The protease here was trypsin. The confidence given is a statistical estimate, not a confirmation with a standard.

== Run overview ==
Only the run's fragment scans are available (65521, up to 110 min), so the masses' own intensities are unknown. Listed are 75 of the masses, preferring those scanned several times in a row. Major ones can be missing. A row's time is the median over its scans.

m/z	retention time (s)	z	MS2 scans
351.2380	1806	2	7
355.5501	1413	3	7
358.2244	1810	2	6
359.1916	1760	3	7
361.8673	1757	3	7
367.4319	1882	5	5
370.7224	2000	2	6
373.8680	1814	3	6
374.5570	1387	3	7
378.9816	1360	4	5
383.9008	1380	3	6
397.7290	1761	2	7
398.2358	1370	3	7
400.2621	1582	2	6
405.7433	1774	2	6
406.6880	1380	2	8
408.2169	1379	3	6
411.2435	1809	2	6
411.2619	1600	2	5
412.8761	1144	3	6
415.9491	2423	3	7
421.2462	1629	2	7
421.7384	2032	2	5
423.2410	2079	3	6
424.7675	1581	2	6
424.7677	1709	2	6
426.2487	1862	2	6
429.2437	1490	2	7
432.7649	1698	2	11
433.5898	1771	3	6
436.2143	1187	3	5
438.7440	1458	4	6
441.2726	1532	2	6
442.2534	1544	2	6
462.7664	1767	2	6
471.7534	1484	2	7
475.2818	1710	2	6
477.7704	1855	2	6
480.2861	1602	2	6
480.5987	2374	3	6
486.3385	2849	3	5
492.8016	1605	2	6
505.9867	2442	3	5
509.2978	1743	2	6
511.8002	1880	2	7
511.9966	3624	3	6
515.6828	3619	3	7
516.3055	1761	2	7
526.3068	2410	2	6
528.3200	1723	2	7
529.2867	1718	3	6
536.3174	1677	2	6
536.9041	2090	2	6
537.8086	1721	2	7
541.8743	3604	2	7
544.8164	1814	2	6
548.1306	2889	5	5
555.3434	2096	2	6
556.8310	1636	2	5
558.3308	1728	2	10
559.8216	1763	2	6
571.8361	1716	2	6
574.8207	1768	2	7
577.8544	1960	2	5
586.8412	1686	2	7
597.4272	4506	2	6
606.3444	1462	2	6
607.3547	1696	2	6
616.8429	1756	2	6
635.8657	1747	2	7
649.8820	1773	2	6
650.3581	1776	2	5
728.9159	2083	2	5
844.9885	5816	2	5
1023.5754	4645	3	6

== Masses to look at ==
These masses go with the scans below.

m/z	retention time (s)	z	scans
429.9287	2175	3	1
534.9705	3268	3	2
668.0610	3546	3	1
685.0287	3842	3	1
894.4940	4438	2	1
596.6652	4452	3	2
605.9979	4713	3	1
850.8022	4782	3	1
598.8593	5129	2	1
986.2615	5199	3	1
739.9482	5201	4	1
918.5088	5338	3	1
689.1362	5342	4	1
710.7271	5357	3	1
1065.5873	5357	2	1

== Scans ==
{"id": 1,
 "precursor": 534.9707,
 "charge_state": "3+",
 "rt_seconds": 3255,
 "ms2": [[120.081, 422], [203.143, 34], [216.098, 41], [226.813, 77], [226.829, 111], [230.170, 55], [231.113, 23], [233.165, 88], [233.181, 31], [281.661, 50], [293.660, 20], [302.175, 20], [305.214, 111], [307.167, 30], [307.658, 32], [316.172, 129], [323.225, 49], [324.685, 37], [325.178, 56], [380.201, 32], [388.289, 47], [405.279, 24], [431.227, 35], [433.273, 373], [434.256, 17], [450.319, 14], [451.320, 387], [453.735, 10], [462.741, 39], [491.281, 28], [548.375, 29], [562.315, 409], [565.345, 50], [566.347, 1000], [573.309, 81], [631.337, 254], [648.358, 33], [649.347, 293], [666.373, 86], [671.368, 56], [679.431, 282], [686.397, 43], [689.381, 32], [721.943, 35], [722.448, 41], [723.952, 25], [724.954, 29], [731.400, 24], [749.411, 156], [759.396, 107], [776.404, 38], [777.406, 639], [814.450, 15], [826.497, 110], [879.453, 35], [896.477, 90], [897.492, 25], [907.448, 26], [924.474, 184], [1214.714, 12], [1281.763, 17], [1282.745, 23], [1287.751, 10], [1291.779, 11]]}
Marked peaks: [(120.081, "imm. F"), (216.098, "internal SQ"), (305.214, "whole tag"), (405.279, "a1"), (433.273, "b1"), (451.320, "y1"), (562.315, "b2"), (566.347, "y2"), (631.337, "b3-H2O"), (649.347, "b3"), (679.431, "y3"), (749.411, "a4"), (759.396, "b4-H2O"), (777.406, "b4"), (826.497, "y4"), (896.477, "a5"), (907.448, "b5-NH3"), (924.474, "b5")]
Ranked matches:
  [TMTpro]-QESQFIDK[TMTpro] [almost certain]

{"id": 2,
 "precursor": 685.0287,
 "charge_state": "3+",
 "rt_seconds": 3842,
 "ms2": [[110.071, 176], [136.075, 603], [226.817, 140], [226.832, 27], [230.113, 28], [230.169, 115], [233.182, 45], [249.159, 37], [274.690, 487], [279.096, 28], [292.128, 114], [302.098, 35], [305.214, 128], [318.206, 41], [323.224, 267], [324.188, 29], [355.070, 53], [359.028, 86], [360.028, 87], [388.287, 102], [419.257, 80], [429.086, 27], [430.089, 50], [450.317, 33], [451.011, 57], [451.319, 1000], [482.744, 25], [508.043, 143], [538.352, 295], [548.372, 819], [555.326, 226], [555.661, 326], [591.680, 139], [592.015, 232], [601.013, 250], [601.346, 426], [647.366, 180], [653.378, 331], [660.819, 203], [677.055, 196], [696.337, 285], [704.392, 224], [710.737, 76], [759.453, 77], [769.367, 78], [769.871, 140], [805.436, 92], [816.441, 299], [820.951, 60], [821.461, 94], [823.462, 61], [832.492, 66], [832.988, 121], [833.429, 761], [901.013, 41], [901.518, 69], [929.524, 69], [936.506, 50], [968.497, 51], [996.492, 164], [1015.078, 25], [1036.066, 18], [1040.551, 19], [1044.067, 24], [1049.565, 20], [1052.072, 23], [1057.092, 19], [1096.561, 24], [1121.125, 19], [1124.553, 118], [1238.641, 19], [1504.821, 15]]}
Marked peaks: [(136.075, "imm. Y"), (302.098, "internal DGE"), (305.214, "whole tag"), (419.257, "b1"), (451.319, "y1"), (538.352, "y2"), (647.366, "b3"), (653.378, "y3"), (704.392, "b4"), (805.436, "a5"), (816.441, "y4"), (833.429, "b5"), (929.524, "y5"), (968.497, "a6"), (996.492, "b6"), (1040.551, "y6-NH3"), (1096.561, "a7"), (1124.553, "b7")]
Ranked matches:
  [TMTpro]-NLDGEYQLYDSK[TMTpro] [almost certain]

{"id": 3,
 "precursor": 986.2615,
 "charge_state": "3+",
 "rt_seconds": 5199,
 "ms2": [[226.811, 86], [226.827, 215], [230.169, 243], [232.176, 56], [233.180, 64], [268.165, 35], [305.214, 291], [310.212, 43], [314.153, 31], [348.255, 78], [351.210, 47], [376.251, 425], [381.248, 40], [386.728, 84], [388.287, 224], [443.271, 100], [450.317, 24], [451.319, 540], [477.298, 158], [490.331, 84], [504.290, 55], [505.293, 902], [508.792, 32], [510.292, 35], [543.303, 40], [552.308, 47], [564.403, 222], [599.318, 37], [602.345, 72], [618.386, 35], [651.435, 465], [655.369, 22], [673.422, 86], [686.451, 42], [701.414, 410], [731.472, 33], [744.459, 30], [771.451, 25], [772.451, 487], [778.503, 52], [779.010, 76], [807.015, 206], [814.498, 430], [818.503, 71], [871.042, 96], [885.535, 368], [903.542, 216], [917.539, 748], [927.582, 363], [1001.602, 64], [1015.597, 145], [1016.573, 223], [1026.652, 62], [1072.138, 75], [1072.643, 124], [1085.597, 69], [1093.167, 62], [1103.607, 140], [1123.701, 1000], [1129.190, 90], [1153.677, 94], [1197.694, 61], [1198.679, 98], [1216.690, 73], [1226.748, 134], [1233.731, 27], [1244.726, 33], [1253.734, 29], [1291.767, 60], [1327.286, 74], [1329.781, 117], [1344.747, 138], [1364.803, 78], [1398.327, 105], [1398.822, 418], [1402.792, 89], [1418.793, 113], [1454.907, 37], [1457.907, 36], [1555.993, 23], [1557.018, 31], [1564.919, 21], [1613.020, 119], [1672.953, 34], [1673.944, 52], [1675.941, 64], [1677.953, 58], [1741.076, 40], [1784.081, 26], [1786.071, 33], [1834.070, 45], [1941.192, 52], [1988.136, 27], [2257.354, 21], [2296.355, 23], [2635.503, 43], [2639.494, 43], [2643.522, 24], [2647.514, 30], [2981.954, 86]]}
Marked peaks: [(268.165, "internal PVA"), (305.214, "whole tag"), (310.212, "internal PVL"), (348.255, "a1"), (376.251, "b1"), (381.248, "internal PVAL"), (451.319, "y1"), (477.298, "a2"), (490.331, "internal GK[TMTpro]"), (505.293, "b2"), (564.403, "y2"), (599.318, "internal PVALMS"), (602.345, "b3"), (618.386, "internal QGK[TMTpro]"), (651.435, "y3"), (673.422, "a4"), (686.451, "internal GK[TMTpro]PV"), (701.414, "b4"), (731.472, "internal LQGK[TMTpro]"), (744.459, "a5"), (772.451, "b5"), (778.503, "y8^2"), (779.010, "y8^2 isotope"), (807.015, "y9^2"), (814.498, "y4"), (871.042, "y10^2"), (885.535, "b6"), (917.539, "b12^2"), (927.582, "y5"), (1015.597, "b14^2"), (1016.573, "b7"), (1026.652, "y6"), (1072.138, "b15^2"), (1072.643, "b15^2 isotope"), (1085.597, "b8-H2O"), (1093.167, "y14^2"), (1103.607, "b8"), (1123.701, "y7"), (1153.677, "b16^2"), (1198.679, "b9-H2O"), (1216.690, "b9"), (1226.748, "y17^2"), (1244.726, "b18-H2O^2"), (1253.734, "b18^2"), (1344.747, "b10"), (1555.993, "y8"), (1613.020, "y9"), (1741.076, "y10"), (1834.070, "b12"), (1941.192, "y12")]
Ranked matches:
  [TMTpro]-AEPVALMSLQGK[TMTpro]PVLYSLK[TMTpro] [almost certain]

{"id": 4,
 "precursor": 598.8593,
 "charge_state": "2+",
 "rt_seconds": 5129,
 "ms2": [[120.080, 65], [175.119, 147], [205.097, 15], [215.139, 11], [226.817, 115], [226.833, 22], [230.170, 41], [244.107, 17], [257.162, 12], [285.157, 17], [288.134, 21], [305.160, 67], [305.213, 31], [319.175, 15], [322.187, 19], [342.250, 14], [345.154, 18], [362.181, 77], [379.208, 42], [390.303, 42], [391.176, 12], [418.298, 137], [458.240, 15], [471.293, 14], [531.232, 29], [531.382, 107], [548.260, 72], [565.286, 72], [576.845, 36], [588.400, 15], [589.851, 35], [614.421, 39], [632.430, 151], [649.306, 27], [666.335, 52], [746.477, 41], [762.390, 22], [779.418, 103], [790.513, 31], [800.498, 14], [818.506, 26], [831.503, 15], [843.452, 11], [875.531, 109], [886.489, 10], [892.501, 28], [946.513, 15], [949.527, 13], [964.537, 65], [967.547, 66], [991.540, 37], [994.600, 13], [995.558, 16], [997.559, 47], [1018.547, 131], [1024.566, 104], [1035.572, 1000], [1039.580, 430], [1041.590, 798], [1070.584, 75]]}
Marked peaks: [(120.080, "imm. F"), (175.119, "y1"), (305.160, "y2-NH3"), (305.213, "whole tag"), (322.187, "y2"), (345.154, "internal TWG"), (362.181, "y3-NH3"), (379.208, "y3"), (390.303, "a1"), (391.176, "internal WGF"), (418.298, "b1"), (458.240, "internal LTWG"), (531.382, "b2"), (548.260, "y4-NH3"), (565.286, "y4"), (589.851, "precursor-H2O^2"), (614.421, "b3-H2O"), (632.430, "b3"), (649.306, "y5-NH3"), (666.335, "y5"), (762.390, "y6-NH3"), (779.418, "y6"), (790.513, "a4"), (800.498, "b4-H2O"), (818.506, "b4"), (875.531, "b5")]
Ranked matches:
  [TMTpro]-LLTWGFR [almost certain]

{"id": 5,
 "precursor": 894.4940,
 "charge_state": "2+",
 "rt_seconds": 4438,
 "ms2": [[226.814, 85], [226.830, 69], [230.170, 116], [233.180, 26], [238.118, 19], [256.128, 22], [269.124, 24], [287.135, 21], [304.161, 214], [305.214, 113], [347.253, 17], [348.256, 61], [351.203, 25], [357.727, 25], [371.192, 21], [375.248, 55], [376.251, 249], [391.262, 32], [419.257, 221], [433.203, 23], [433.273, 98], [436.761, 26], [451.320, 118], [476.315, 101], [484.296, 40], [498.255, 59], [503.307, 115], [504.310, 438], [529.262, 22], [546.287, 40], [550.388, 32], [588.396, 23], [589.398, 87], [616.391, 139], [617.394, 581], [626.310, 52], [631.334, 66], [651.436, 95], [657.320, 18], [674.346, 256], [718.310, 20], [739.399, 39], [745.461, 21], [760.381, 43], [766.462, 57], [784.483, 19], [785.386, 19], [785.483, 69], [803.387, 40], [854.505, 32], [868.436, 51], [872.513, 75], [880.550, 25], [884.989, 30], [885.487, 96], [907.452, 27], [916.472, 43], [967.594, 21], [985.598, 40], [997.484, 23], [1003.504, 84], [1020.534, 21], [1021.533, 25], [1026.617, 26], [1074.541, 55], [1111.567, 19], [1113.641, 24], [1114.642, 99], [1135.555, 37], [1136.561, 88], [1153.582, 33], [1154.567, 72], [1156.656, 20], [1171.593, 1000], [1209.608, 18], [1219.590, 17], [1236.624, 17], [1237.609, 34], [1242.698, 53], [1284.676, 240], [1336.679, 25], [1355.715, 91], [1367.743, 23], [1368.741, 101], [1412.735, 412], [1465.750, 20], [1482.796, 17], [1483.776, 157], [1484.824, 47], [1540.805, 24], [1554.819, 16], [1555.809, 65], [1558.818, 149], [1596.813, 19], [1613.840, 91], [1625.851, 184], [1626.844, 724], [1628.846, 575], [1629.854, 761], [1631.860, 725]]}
Marked peaks: [(238.118, "internal PAS-H2O"), (256.128, "internal PAS"), (287.135, "y2-NH3"), (304.161, "y2"), (305.214, "whole tag"), (348.256, "a1"), (371.192, "internal LEQ"), (376.251, "b1"), (433.203, "y3"), (433.273, "b2"), (476.315, "a3"), (498.255, "internal PASLE"), (504.310, "b3"), (529.262, "y4-NH3"), (546.287, "y4"), (589.398, "a4"), (617.394, "b4"), (626.310, "internal PASLEQ"), (657.320, "y5-NH3"), (674.346, "y5"), (785.483, "b6"), (803.387, "y6"), (854.505, "b7-H2O"), (872.513, "b7"), (885.487, "precursor-H2O^2"), (916.472, "y7"), (967.594, "b8-H2O"), (985.598, "b8"), (1003.504, "y8"), (1074.541, "y9"), (1114.642, "b9"), (1153.582, "y10-H2O"), (1154.567, "y10-NH3"), (1171.593, "y10"), (1242.698, "b10"), (1284.676, "y11"), (1355.715, "y12"), (1412.735, "y13"), (1484.824, "b12")]
Ranked matches:
  [TMTpro]-AGALPASLEQLEER [almost certain]

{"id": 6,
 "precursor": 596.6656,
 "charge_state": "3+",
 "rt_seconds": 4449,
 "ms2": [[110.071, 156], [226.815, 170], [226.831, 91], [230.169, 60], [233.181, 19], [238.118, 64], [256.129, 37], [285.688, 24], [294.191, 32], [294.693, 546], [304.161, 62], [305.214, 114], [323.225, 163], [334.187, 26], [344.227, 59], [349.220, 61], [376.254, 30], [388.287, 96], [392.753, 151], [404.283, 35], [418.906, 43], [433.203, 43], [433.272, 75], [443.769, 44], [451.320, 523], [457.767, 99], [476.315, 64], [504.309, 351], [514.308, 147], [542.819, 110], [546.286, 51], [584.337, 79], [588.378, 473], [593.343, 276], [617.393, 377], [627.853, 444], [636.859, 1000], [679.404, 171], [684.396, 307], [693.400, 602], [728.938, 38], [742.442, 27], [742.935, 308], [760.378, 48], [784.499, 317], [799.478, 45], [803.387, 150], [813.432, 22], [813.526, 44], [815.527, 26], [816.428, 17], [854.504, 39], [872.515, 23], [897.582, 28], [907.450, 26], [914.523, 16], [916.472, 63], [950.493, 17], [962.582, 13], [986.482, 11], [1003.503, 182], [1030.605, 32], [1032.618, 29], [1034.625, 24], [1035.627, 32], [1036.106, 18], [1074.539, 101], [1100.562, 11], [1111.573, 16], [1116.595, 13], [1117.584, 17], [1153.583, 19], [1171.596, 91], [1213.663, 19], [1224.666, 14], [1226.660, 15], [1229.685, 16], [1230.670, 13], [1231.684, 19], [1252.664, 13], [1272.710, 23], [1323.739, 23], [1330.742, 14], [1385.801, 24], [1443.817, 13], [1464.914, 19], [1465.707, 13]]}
Same neutral mass as scan 5, in a different charge state and at about the same time. Recurring here: scan 5's y2, y3, y4, y6, y7, y8, y9 and y10.
Marked peaks: [(304.161, "y2"), (305.214, "whole tag"), (376.254, "b1"), (433.203, "y3"), (433.272, "b2"), (476.315, "a3"), (504.309, "b3"), (546.286, "y4"), (617.393, "b4"), (803.387, "y6"), (854.504, "b7-H2O"), (872.515, "b7"), (916.472, "y7"), (986.482, "y8-NH3"), (1003.503, "y8"), (1074.539, "y9"), (1153.583, "y10-H2O"), (1171.596, "y10")]
Ranked matches:
  [TMTpro]-AGALPASLEQLEER [almost certain]

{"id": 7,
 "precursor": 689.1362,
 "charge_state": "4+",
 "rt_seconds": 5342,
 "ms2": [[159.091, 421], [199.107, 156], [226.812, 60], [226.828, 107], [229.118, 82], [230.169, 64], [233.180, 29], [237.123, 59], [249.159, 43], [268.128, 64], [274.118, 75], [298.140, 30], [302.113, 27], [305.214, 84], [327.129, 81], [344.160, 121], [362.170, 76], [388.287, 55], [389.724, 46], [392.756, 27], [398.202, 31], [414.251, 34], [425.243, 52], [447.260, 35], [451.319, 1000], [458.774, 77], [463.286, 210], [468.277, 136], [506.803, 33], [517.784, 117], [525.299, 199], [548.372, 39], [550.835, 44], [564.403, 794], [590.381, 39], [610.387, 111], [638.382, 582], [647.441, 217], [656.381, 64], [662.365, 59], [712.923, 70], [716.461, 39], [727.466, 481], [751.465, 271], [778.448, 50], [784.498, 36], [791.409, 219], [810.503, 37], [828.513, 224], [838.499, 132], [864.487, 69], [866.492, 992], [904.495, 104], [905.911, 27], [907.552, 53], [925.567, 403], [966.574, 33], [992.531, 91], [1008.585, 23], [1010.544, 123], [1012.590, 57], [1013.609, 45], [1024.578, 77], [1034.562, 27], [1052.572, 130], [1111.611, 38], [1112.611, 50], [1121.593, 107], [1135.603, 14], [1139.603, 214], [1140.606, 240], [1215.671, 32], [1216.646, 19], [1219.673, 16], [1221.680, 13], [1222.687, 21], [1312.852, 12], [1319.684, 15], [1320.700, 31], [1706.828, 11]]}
Marked peaks: [(305.214, "whole tag"), (392.756, "y4^2"), (414.251, "y8^3"), (451.319, "y1"), (506.803, "y6^2"), (647.441, "y3"), (656.381, "y9^2"), (662.365, "b3"), (712.923, "y10^2"), (784.498, "y4"), (791.409, "b4"), (904.495, "b5")]
Ranked matches:
  [TMTpro]-DLEEIPDNVIADLDIHPVK[TMTpro] [almost certain]

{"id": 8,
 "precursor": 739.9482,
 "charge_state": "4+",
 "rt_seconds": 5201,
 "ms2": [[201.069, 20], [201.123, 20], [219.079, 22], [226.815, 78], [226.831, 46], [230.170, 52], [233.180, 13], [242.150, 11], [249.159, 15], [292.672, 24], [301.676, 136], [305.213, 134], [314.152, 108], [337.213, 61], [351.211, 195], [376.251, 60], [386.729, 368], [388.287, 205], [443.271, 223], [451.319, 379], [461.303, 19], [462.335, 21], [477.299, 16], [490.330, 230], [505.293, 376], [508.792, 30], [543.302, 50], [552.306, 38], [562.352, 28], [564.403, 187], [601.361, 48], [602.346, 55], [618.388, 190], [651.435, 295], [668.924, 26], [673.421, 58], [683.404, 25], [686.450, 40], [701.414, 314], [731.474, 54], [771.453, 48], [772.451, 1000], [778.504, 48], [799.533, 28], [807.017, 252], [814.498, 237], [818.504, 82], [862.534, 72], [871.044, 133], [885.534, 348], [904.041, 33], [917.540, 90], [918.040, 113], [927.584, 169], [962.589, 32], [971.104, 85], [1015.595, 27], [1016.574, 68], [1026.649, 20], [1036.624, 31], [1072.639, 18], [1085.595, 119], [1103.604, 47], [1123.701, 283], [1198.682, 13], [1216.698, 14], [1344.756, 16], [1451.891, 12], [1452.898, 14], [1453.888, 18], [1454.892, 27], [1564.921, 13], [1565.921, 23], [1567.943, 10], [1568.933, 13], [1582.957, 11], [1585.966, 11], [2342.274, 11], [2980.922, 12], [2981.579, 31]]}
Same neutral mass as scan 3, in a different charge state and at about the same time. Recurring here: scan 3's y3, y4, y5, y6, y7, y8^2, y9^2 and y10^2.
Marked peaks: [(201.069, "internal MS-H2O"), (201.123, "internal SL"), (219.079, "internal MS"), (242.150, "internal LQ"), (305.213, "whole tag"), (376.251, "b1"), (451.319, "y1"), (462.335, "internal GK[TMTpro]-CO"), (477.299, "a2"), (490.330, "internal GK[TMTpro]"), (505.293, "b2"), (562.352, "y7^2"), (564.403, "y2"), (602.346, "b3"), (618.388, "internal QGK[TMTpro]"), (651.435, "y3"), (673.421, "a4"), (683.404, "b4-H2O"), (686.450, "internal GK[TMTpro]PV"), (701.414, "b4"), (731.474, "internal LQGK[TMTpro]"), (772.451, "b5"), (778.504, "y8^2"), (807.017, "y9^2"), (814.498, "y4"), (862.534, "y10-NH3^2"), (871.044, "y10^2"), (885.534, "b6"), (917.540, "b12^2"), (918.040, "b12^2 isotope"), (927.584, "y5"), (962.589, "y12-NH3^2"), (971.104, "y12^2"), (1015.595, "b14^2"), (1016.574, "b7"), (1026.649, "y6"), (1036.624, "y13^2"), (1085.595, "b8-H2O"), (1103.604, "b8"), (1123.701, "y7"), (1198.682, "b9-H2O"), (1216.698, "b9"), (1344.756, "b10")]
Ranked matches:
  [TMTpro]-AEPVALMSLQGK[TMTpro]PVLYSLK[TMTpro] [almost certain]

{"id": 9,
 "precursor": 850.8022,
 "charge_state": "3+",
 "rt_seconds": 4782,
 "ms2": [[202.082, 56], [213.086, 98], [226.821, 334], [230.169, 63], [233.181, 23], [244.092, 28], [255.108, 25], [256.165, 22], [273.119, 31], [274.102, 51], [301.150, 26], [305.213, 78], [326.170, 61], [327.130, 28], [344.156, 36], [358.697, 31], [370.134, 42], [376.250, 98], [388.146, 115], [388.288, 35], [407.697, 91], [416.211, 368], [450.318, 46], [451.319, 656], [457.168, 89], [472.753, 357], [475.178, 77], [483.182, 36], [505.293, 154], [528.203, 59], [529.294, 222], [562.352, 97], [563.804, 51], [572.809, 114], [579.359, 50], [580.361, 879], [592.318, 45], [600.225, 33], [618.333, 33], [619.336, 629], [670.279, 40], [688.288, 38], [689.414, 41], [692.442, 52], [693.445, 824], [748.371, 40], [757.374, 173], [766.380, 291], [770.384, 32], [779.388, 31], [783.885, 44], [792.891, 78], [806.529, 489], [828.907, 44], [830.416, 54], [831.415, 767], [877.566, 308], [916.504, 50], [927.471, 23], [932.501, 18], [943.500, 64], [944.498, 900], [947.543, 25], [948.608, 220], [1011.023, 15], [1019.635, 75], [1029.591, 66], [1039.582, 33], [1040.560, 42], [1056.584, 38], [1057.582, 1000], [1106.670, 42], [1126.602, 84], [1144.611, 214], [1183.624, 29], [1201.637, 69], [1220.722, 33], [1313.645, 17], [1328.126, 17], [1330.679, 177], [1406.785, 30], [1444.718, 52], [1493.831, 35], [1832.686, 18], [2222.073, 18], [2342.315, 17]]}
Marked peaks: [(202.082, "internal NS"), (213.086, "internal PD"), (244.092, "internal EN"), (255.108, "internal NSA-H2O"), (256.165, "internal AAL"), (273.119, "internal NSA"), (274.102, "internal SGE"), (301.150, "internal SAAA"), (305.213, "whole tag"), (326.170, "internal PDL"), (327.130, "internal NPD"), (344.156, "internal NSAA"), (376.250, "b1"), (388.146, "internal SGEN"), (451.319, "y1"), (505.293, "b2"), (562.352, "y2-H2O"), (580.361, "y2"), (619.336, "b3"), (693.445, "y3"), (806.529, "y4"), (831.415, "b5"), (877.566, "y5"), (916.504, "a6"), (927.471, "b6-NH3"), (944.498, "b6"), (948.608, "y6"), (1019.635, "y7"), (1029.591, "a7"), (1039.582, "b7-H2O"), (1040.560, "b7-NH3"), (1057.582, "b7"), (1106.670, "y8"), (1126.602, "b8-H2O"), (1144.611, "b8"), (1183.624, "b9-H2O"), (1201.637, "b9"), (1220.722, "y9"), (1313.645, "b10-NH3"), (1330.679, "b10"), (1406.785, "y11"), (1444.718, "b11")]
Ranked matches:
  [TMTpro]-AENPDLISGENSAAALLEK[TMTpro] [almost certain]

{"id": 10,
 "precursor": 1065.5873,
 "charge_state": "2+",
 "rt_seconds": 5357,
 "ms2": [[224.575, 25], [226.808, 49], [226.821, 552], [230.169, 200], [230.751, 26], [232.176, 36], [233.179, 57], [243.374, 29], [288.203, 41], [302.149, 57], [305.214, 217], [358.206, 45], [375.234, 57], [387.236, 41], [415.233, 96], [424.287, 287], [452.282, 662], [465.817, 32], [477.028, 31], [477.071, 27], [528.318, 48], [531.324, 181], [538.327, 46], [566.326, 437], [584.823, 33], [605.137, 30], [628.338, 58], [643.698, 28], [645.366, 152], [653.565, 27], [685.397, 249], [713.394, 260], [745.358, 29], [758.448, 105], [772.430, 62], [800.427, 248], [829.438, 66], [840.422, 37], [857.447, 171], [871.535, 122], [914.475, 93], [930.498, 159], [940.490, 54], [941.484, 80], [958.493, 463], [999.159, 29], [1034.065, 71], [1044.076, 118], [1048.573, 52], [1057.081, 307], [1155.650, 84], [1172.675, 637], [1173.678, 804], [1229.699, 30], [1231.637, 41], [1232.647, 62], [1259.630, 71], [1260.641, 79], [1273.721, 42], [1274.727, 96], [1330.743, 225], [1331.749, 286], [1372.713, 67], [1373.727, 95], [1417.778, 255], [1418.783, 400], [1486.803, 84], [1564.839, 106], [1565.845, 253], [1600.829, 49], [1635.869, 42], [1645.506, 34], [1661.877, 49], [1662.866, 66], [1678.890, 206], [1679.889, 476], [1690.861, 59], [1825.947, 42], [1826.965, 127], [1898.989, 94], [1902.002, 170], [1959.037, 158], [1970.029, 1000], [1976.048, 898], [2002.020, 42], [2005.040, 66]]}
Marked peaks: [(288.203, "y2"), (302.149, "internal PGF"), (305.214, "whole tag"), (358.206, "y3-NH3"), (375.234, "y3"), (415.233, "internal PGFL"), (424.287, "a1"), (452.282, "b1"), (528.318, "internal PGFLI"), (531.324, "y5"), (566.326, "b2"), (628.338, "y6-NH3"), (645.366, "y6"), (685.397, "a3"), (713.394, "b3"), (758.448, "y7"), (772.430, "a4"), (800.427, "b4"), (840.422, "b5-NH3"), (857.447, "b5"), (871.535, "y8"), (930.498, "a6"), (940.490, "b6-H2O"), (958.493, "b6"), (1057.081, "precursor-NH3^2"), (1155.650, "y11-NH3"), (1172.675, "y11"), (1173.678, "y11 isotope"), (1231.637, "a9"), (1232.647, "a9 isotope"), (1259.630, "b9"), (1260.641, "b9 isotope"), (1273.721, "y12"), (1330.743, "y13"), (1331.749, "y13 isotope"), (1372.713, "b10"), (1373.727, "b10 isotope"), (1417.778, "y14"), (1418.783, "y14 isotope"), (1564.839, "y15"), (1661.877, "y16-NH3"), (1662.866, "y16-NH3 isotope"), (1678.890, "y16"), (1825.947, "b15-NH3")]
Ranked matches:
  [TMTpro]-FNFSGTPGFLINGVSLR [almost certain]

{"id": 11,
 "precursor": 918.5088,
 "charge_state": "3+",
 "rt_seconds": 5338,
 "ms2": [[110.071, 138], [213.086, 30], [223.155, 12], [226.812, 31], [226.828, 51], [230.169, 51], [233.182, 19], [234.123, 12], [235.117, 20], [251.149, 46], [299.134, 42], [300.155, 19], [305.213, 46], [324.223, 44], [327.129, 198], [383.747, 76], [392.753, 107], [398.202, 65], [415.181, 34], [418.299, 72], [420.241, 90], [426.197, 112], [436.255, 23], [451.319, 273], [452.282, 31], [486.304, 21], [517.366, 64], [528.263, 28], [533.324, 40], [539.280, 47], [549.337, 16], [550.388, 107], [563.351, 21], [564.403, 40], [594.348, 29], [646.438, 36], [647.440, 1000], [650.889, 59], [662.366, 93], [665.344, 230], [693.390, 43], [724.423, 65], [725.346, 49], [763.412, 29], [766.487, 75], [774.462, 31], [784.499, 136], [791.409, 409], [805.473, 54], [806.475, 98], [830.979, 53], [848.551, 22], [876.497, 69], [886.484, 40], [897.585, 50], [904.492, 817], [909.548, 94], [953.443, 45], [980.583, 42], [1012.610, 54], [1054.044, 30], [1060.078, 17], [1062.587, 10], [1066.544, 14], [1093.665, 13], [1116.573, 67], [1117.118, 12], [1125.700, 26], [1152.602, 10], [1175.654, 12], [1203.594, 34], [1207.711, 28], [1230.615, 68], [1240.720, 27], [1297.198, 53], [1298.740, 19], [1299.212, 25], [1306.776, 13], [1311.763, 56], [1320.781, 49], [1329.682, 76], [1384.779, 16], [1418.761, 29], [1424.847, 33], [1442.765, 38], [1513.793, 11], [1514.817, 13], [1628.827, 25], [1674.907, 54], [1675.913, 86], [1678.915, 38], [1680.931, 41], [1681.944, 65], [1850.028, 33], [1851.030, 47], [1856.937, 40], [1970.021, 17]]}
The same neutral mass as scan 7, at another charge and at about the same time. The peaks in common include that scan's b3, b4, b5, y1, y3, y4 and y4^2.
Marked peaks: [(110.071, "imm. H"), (213.086, "internal PD"), (223.155, "internal IH-CO"), (235.117, "internal HP"), (251.149, "internal IH"), (300.155, "internal IAD"), (305.213, "whole tag"), (324.223, "y3^2"), (327.129, "internal PDN"), (392.753, "y4^2"), (415.181, "internal ADLD"), (420.241, "b1"), (426.197, "internal PDNV"), (451.319, "y1"), (533.324, "b2"), (539.280, "internal PDNVI"), (550.388, "y2"), (563.351, "y7^2"), (647.440, "y3"), (662.366, "b3"), (763.412, "a4"), (766.487, "y4-H2O"), (784.499, "y4"), (791.409, "b4"), (876.497, "a5"), (886.484, "b5-H2O"), (897.585, "y5"), (904.492, "b5"), (1012.610, "y6"), (1054.044, "b16^2"), (1116.573, "b7"), (1125.700, "y7"), (1230.615, "b8"), (1240.720, "y8"), (1311.763, "y9"), (1329.682, "b9"), (1424.847, "y10"), (1442.765, "b10"), (1513.793, "b11"), (1628.827, "b12"), (1850.028, "y14"), (1851.030, "y14 isotope"), (1856.937, "b14"), (1970.021, "b15")]
Ranked matches:
  [TMTpro]-DLEEIPDNVIADLDIHPVK[TMTpro] [almost certain]

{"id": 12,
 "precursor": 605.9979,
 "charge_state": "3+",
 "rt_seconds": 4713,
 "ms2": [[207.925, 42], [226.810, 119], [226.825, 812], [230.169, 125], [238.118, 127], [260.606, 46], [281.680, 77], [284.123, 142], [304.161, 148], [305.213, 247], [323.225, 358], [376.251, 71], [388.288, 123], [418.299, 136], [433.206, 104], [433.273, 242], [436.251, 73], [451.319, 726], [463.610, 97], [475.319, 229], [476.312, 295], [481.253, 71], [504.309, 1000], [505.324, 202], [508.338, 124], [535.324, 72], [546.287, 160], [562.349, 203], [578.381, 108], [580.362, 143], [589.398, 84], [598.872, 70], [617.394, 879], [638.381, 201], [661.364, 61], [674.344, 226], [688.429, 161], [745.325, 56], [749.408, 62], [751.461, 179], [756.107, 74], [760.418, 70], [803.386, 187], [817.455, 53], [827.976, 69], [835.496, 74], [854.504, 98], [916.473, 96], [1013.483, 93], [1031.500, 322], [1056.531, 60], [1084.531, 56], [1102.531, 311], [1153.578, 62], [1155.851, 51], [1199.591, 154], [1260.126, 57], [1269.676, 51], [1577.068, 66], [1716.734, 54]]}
Against scan 6, this peptide measures about 28.00 Da heavier. Shared peaks include that scan's b2, b3, b4, y2, y3, y4, y6 and y7. Moved by the same mass: that scan's y8 to 1031.500, y9 to 1102.531, y10 to 1199.591.
Marked peaks: [(284.123, "internal PAS[Formyl]"), (304.161, "y2"), (305.213, "whole tag"), (376.251, "b1"), (433.206, "y3"), (433.273, "b2"), (476.312, "a3"), (504.309, "b3"), (546.287, "y4"), (589.398, "a4"), (617.394, "b4"), (674.344, "y5"), (803.386, "y6"), (916.473, "y7"), (1013.483, "y8-H2O"), (1031.500, "y8"), (1084.531, "y9-H2O"), (1102.531, "y9"), (1199.591, "y10")]
Ranked matches:
  [TMTpro]-AGALPAS[Formyl]LEQLEER [highly likely]

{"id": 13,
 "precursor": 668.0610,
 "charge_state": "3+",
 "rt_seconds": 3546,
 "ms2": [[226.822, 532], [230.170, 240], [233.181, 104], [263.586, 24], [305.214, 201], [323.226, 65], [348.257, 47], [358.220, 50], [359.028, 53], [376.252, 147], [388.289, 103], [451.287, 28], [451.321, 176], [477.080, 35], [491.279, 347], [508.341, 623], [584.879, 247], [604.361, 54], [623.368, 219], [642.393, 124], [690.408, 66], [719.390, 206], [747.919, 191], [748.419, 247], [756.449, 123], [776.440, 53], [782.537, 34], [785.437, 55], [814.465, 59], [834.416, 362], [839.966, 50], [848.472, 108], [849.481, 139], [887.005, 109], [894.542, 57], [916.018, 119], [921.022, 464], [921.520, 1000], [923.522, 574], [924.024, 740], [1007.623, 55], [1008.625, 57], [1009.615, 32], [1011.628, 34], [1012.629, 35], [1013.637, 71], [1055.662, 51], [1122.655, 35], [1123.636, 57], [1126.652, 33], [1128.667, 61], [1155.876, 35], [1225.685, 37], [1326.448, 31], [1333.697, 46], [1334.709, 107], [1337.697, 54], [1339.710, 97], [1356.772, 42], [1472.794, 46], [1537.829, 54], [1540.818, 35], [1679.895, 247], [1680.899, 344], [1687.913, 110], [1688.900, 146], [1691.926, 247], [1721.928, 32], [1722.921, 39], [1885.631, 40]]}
Marked peaks: [(305.214, "whole tag"), (348.257, "a1"), (376.252, "b1"), (451.321, "y1"), (491.279, "b2"), (508.341, "y2"), (584.879, "y5^2"), (604.361, "b3"), (623.368, "y3"), (642.393, "y6^2"), (690.408, "b7^2"), (719.390, "b4"), (747.919, "b8^2"), (748.419, "b8^2 isotope"), (756.449, "y8^2"), (834.416, "b5"), (1055.662, "y4")]
Ranked matches:
  [TMTpro]-ADLDDIK[TMTpro]DGK[TMTpro] [almost certain]

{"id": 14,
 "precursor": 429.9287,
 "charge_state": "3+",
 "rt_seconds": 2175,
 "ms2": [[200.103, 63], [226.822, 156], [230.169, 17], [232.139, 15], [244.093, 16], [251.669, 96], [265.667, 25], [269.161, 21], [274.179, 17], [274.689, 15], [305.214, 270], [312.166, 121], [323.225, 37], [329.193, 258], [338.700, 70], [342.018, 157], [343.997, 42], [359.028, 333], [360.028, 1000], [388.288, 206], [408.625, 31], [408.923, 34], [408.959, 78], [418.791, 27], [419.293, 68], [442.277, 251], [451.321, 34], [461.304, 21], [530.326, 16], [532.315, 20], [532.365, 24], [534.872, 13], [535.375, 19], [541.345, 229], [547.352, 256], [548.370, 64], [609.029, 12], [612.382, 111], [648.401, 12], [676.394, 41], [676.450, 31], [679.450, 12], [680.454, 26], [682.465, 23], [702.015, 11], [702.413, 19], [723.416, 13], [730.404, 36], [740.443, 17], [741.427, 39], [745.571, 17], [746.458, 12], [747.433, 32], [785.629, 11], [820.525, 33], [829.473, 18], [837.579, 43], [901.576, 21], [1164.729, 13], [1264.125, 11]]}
Marked peaks: [(232.139, "y2"), (265.667, "b2-NH3^2"), (274.179, "b2^2"), (305.214, "whole tag"), (312.166, "y3-NH3"), (329.193, "y3"), (338.700, "b3^2"), (442.277, "y4"), (530.326, "b2-NH3"), (541.345, "y5"), (547.352, "b2"), (612.382, "y6"), (648.401, "a3"), (676.394, "b3"), (723.416, "y7-H2O"), (730.404, "b4-NH3"), (741.427, "y7"), (747.433, "b4"), (829.473, "b5-NH3")]
Ranked matches:
  K[TMTpro]NEAVLPGR [more likely than not]
  [TMTpro]-KNEAVLPGR [less likely]

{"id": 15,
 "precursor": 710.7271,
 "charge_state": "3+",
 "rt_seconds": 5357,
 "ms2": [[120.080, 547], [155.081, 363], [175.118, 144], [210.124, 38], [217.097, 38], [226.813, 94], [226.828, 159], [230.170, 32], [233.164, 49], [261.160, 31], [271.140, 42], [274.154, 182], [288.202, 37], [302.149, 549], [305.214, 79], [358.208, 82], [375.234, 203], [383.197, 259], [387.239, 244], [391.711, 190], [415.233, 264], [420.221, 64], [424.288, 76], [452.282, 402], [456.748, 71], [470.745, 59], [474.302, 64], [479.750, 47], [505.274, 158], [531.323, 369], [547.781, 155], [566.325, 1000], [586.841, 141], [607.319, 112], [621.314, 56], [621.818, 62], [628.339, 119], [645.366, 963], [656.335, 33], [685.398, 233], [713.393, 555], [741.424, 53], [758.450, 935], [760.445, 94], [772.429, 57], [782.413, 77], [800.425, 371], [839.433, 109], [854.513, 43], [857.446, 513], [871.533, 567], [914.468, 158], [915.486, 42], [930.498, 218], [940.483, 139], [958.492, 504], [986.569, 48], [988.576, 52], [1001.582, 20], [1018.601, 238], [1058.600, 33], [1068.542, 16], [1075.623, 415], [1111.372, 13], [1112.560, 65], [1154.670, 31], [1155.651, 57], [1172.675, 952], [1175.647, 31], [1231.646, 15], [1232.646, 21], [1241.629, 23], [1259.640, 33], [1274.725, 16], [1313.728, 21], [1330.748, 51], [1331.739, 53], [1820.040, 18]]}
The same neutral mass as scan 10, at another charge and at about the same time. The peaks in common include that scan's y2, y3, y5, y6, y7, y8, y11 and y13.
Marked peaks: [(120.080, "imm. F"), (155.081, "internal PG"), (175.118, "y1"), (233.164, "internal FL-CO"), (261.160, "internal FL"), (271.140, "internal NGV"), (288.202, "y2"), (302.149, "internal PGF"), (305.214, "whole tag"), (358.208, "y3-NH3"), (375.234, "y3"), (415.233, "internal PGFL"), (424.288, "a1"), (452.282, "b1"), (474.302, "y4"), (531.323, "y5"), (566.325, "b2"), (586.841, "y11^2"), (628.339, "y6-NH3"), (645.366, "y6"), (685.398, "a3"), (713.393, "b3"), (741.424, "y7-NH3"), (758.450, "y7"), (772.429, "a4"), (782.413, "b4-H2O"), (800.425, "b4"), (839.433, "b5-H2O"), (854.513, "y8-NH3"), (857.446, "b5"), (871.533, "y8"), (930.498, "a6"), (940.483, "b6-H2O"), (958.492, "b6"), (1001.582, "y9-NH3"), (1018.601, "y9"), (1058.600, "y10-NH3"), (1075.623, "y10"), (1112.560, "b8"), (1154.670, "y11-H2O"), (1155.651, "y11-NH3"), (1172.675, "y11"), (1231.646, "a9"), (1232.646, "a9 isotope"), (1241.629, "b9-H2O"), (1259.640, "b9"), (1313.728, "y13-NH3"), (1330.748, "y13")]
Ranked matches:
  [TMTpro]-FNFSGTPGFLINGVSLR [almost certain]

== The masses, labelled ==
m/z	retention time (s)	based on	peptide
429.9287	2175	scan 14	K[TMTpro]NEAVLPGR (site uncertain)
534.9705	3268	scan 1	[TMTpro]-QESQFIDK[TMTpro]
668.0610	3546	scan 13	[TMTpro]-ADLDDIK[TMTpro]DGK[TMTpro]
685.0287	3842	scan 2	[TMTpro]-NLDGEYQLYDSK[TMTpro]
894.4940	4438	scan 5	[TMTpro]-AGALPASLEQLEER
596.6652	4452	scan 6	[TMTpro]-AGALPASLEQLEER
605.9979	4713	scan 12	[TMTpro]-AGALPAS[Formyl]LEQLEER
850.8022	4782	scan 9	[TMTpro]-AENPDLISGENSAAALLEK[TMTpro]
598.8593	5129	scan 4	[TMTpro]-LLTWGFR
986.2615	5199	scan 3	[TMTpro]-AEPVALMSLQGK[TMTpro]PVLYSLK[TMTpro]
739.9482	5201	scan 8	[TMTpro]-AEPVALMSLQGK[TMTpro]PVLYSLK[TMTpro]
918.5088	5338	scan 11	[TMTpro]-DLEEIPDNVIADLDIHPVK[TMTpro]
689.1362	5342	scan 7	[TMTpro]-DLEEIPDNVIADLDIHPVK[TMTpro]
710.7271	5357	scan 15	[TMTpro]-FNFSGTPGFLINGVSLR
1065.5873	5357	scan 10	[TMTpro]-FNFSGTPGFLINGVSLR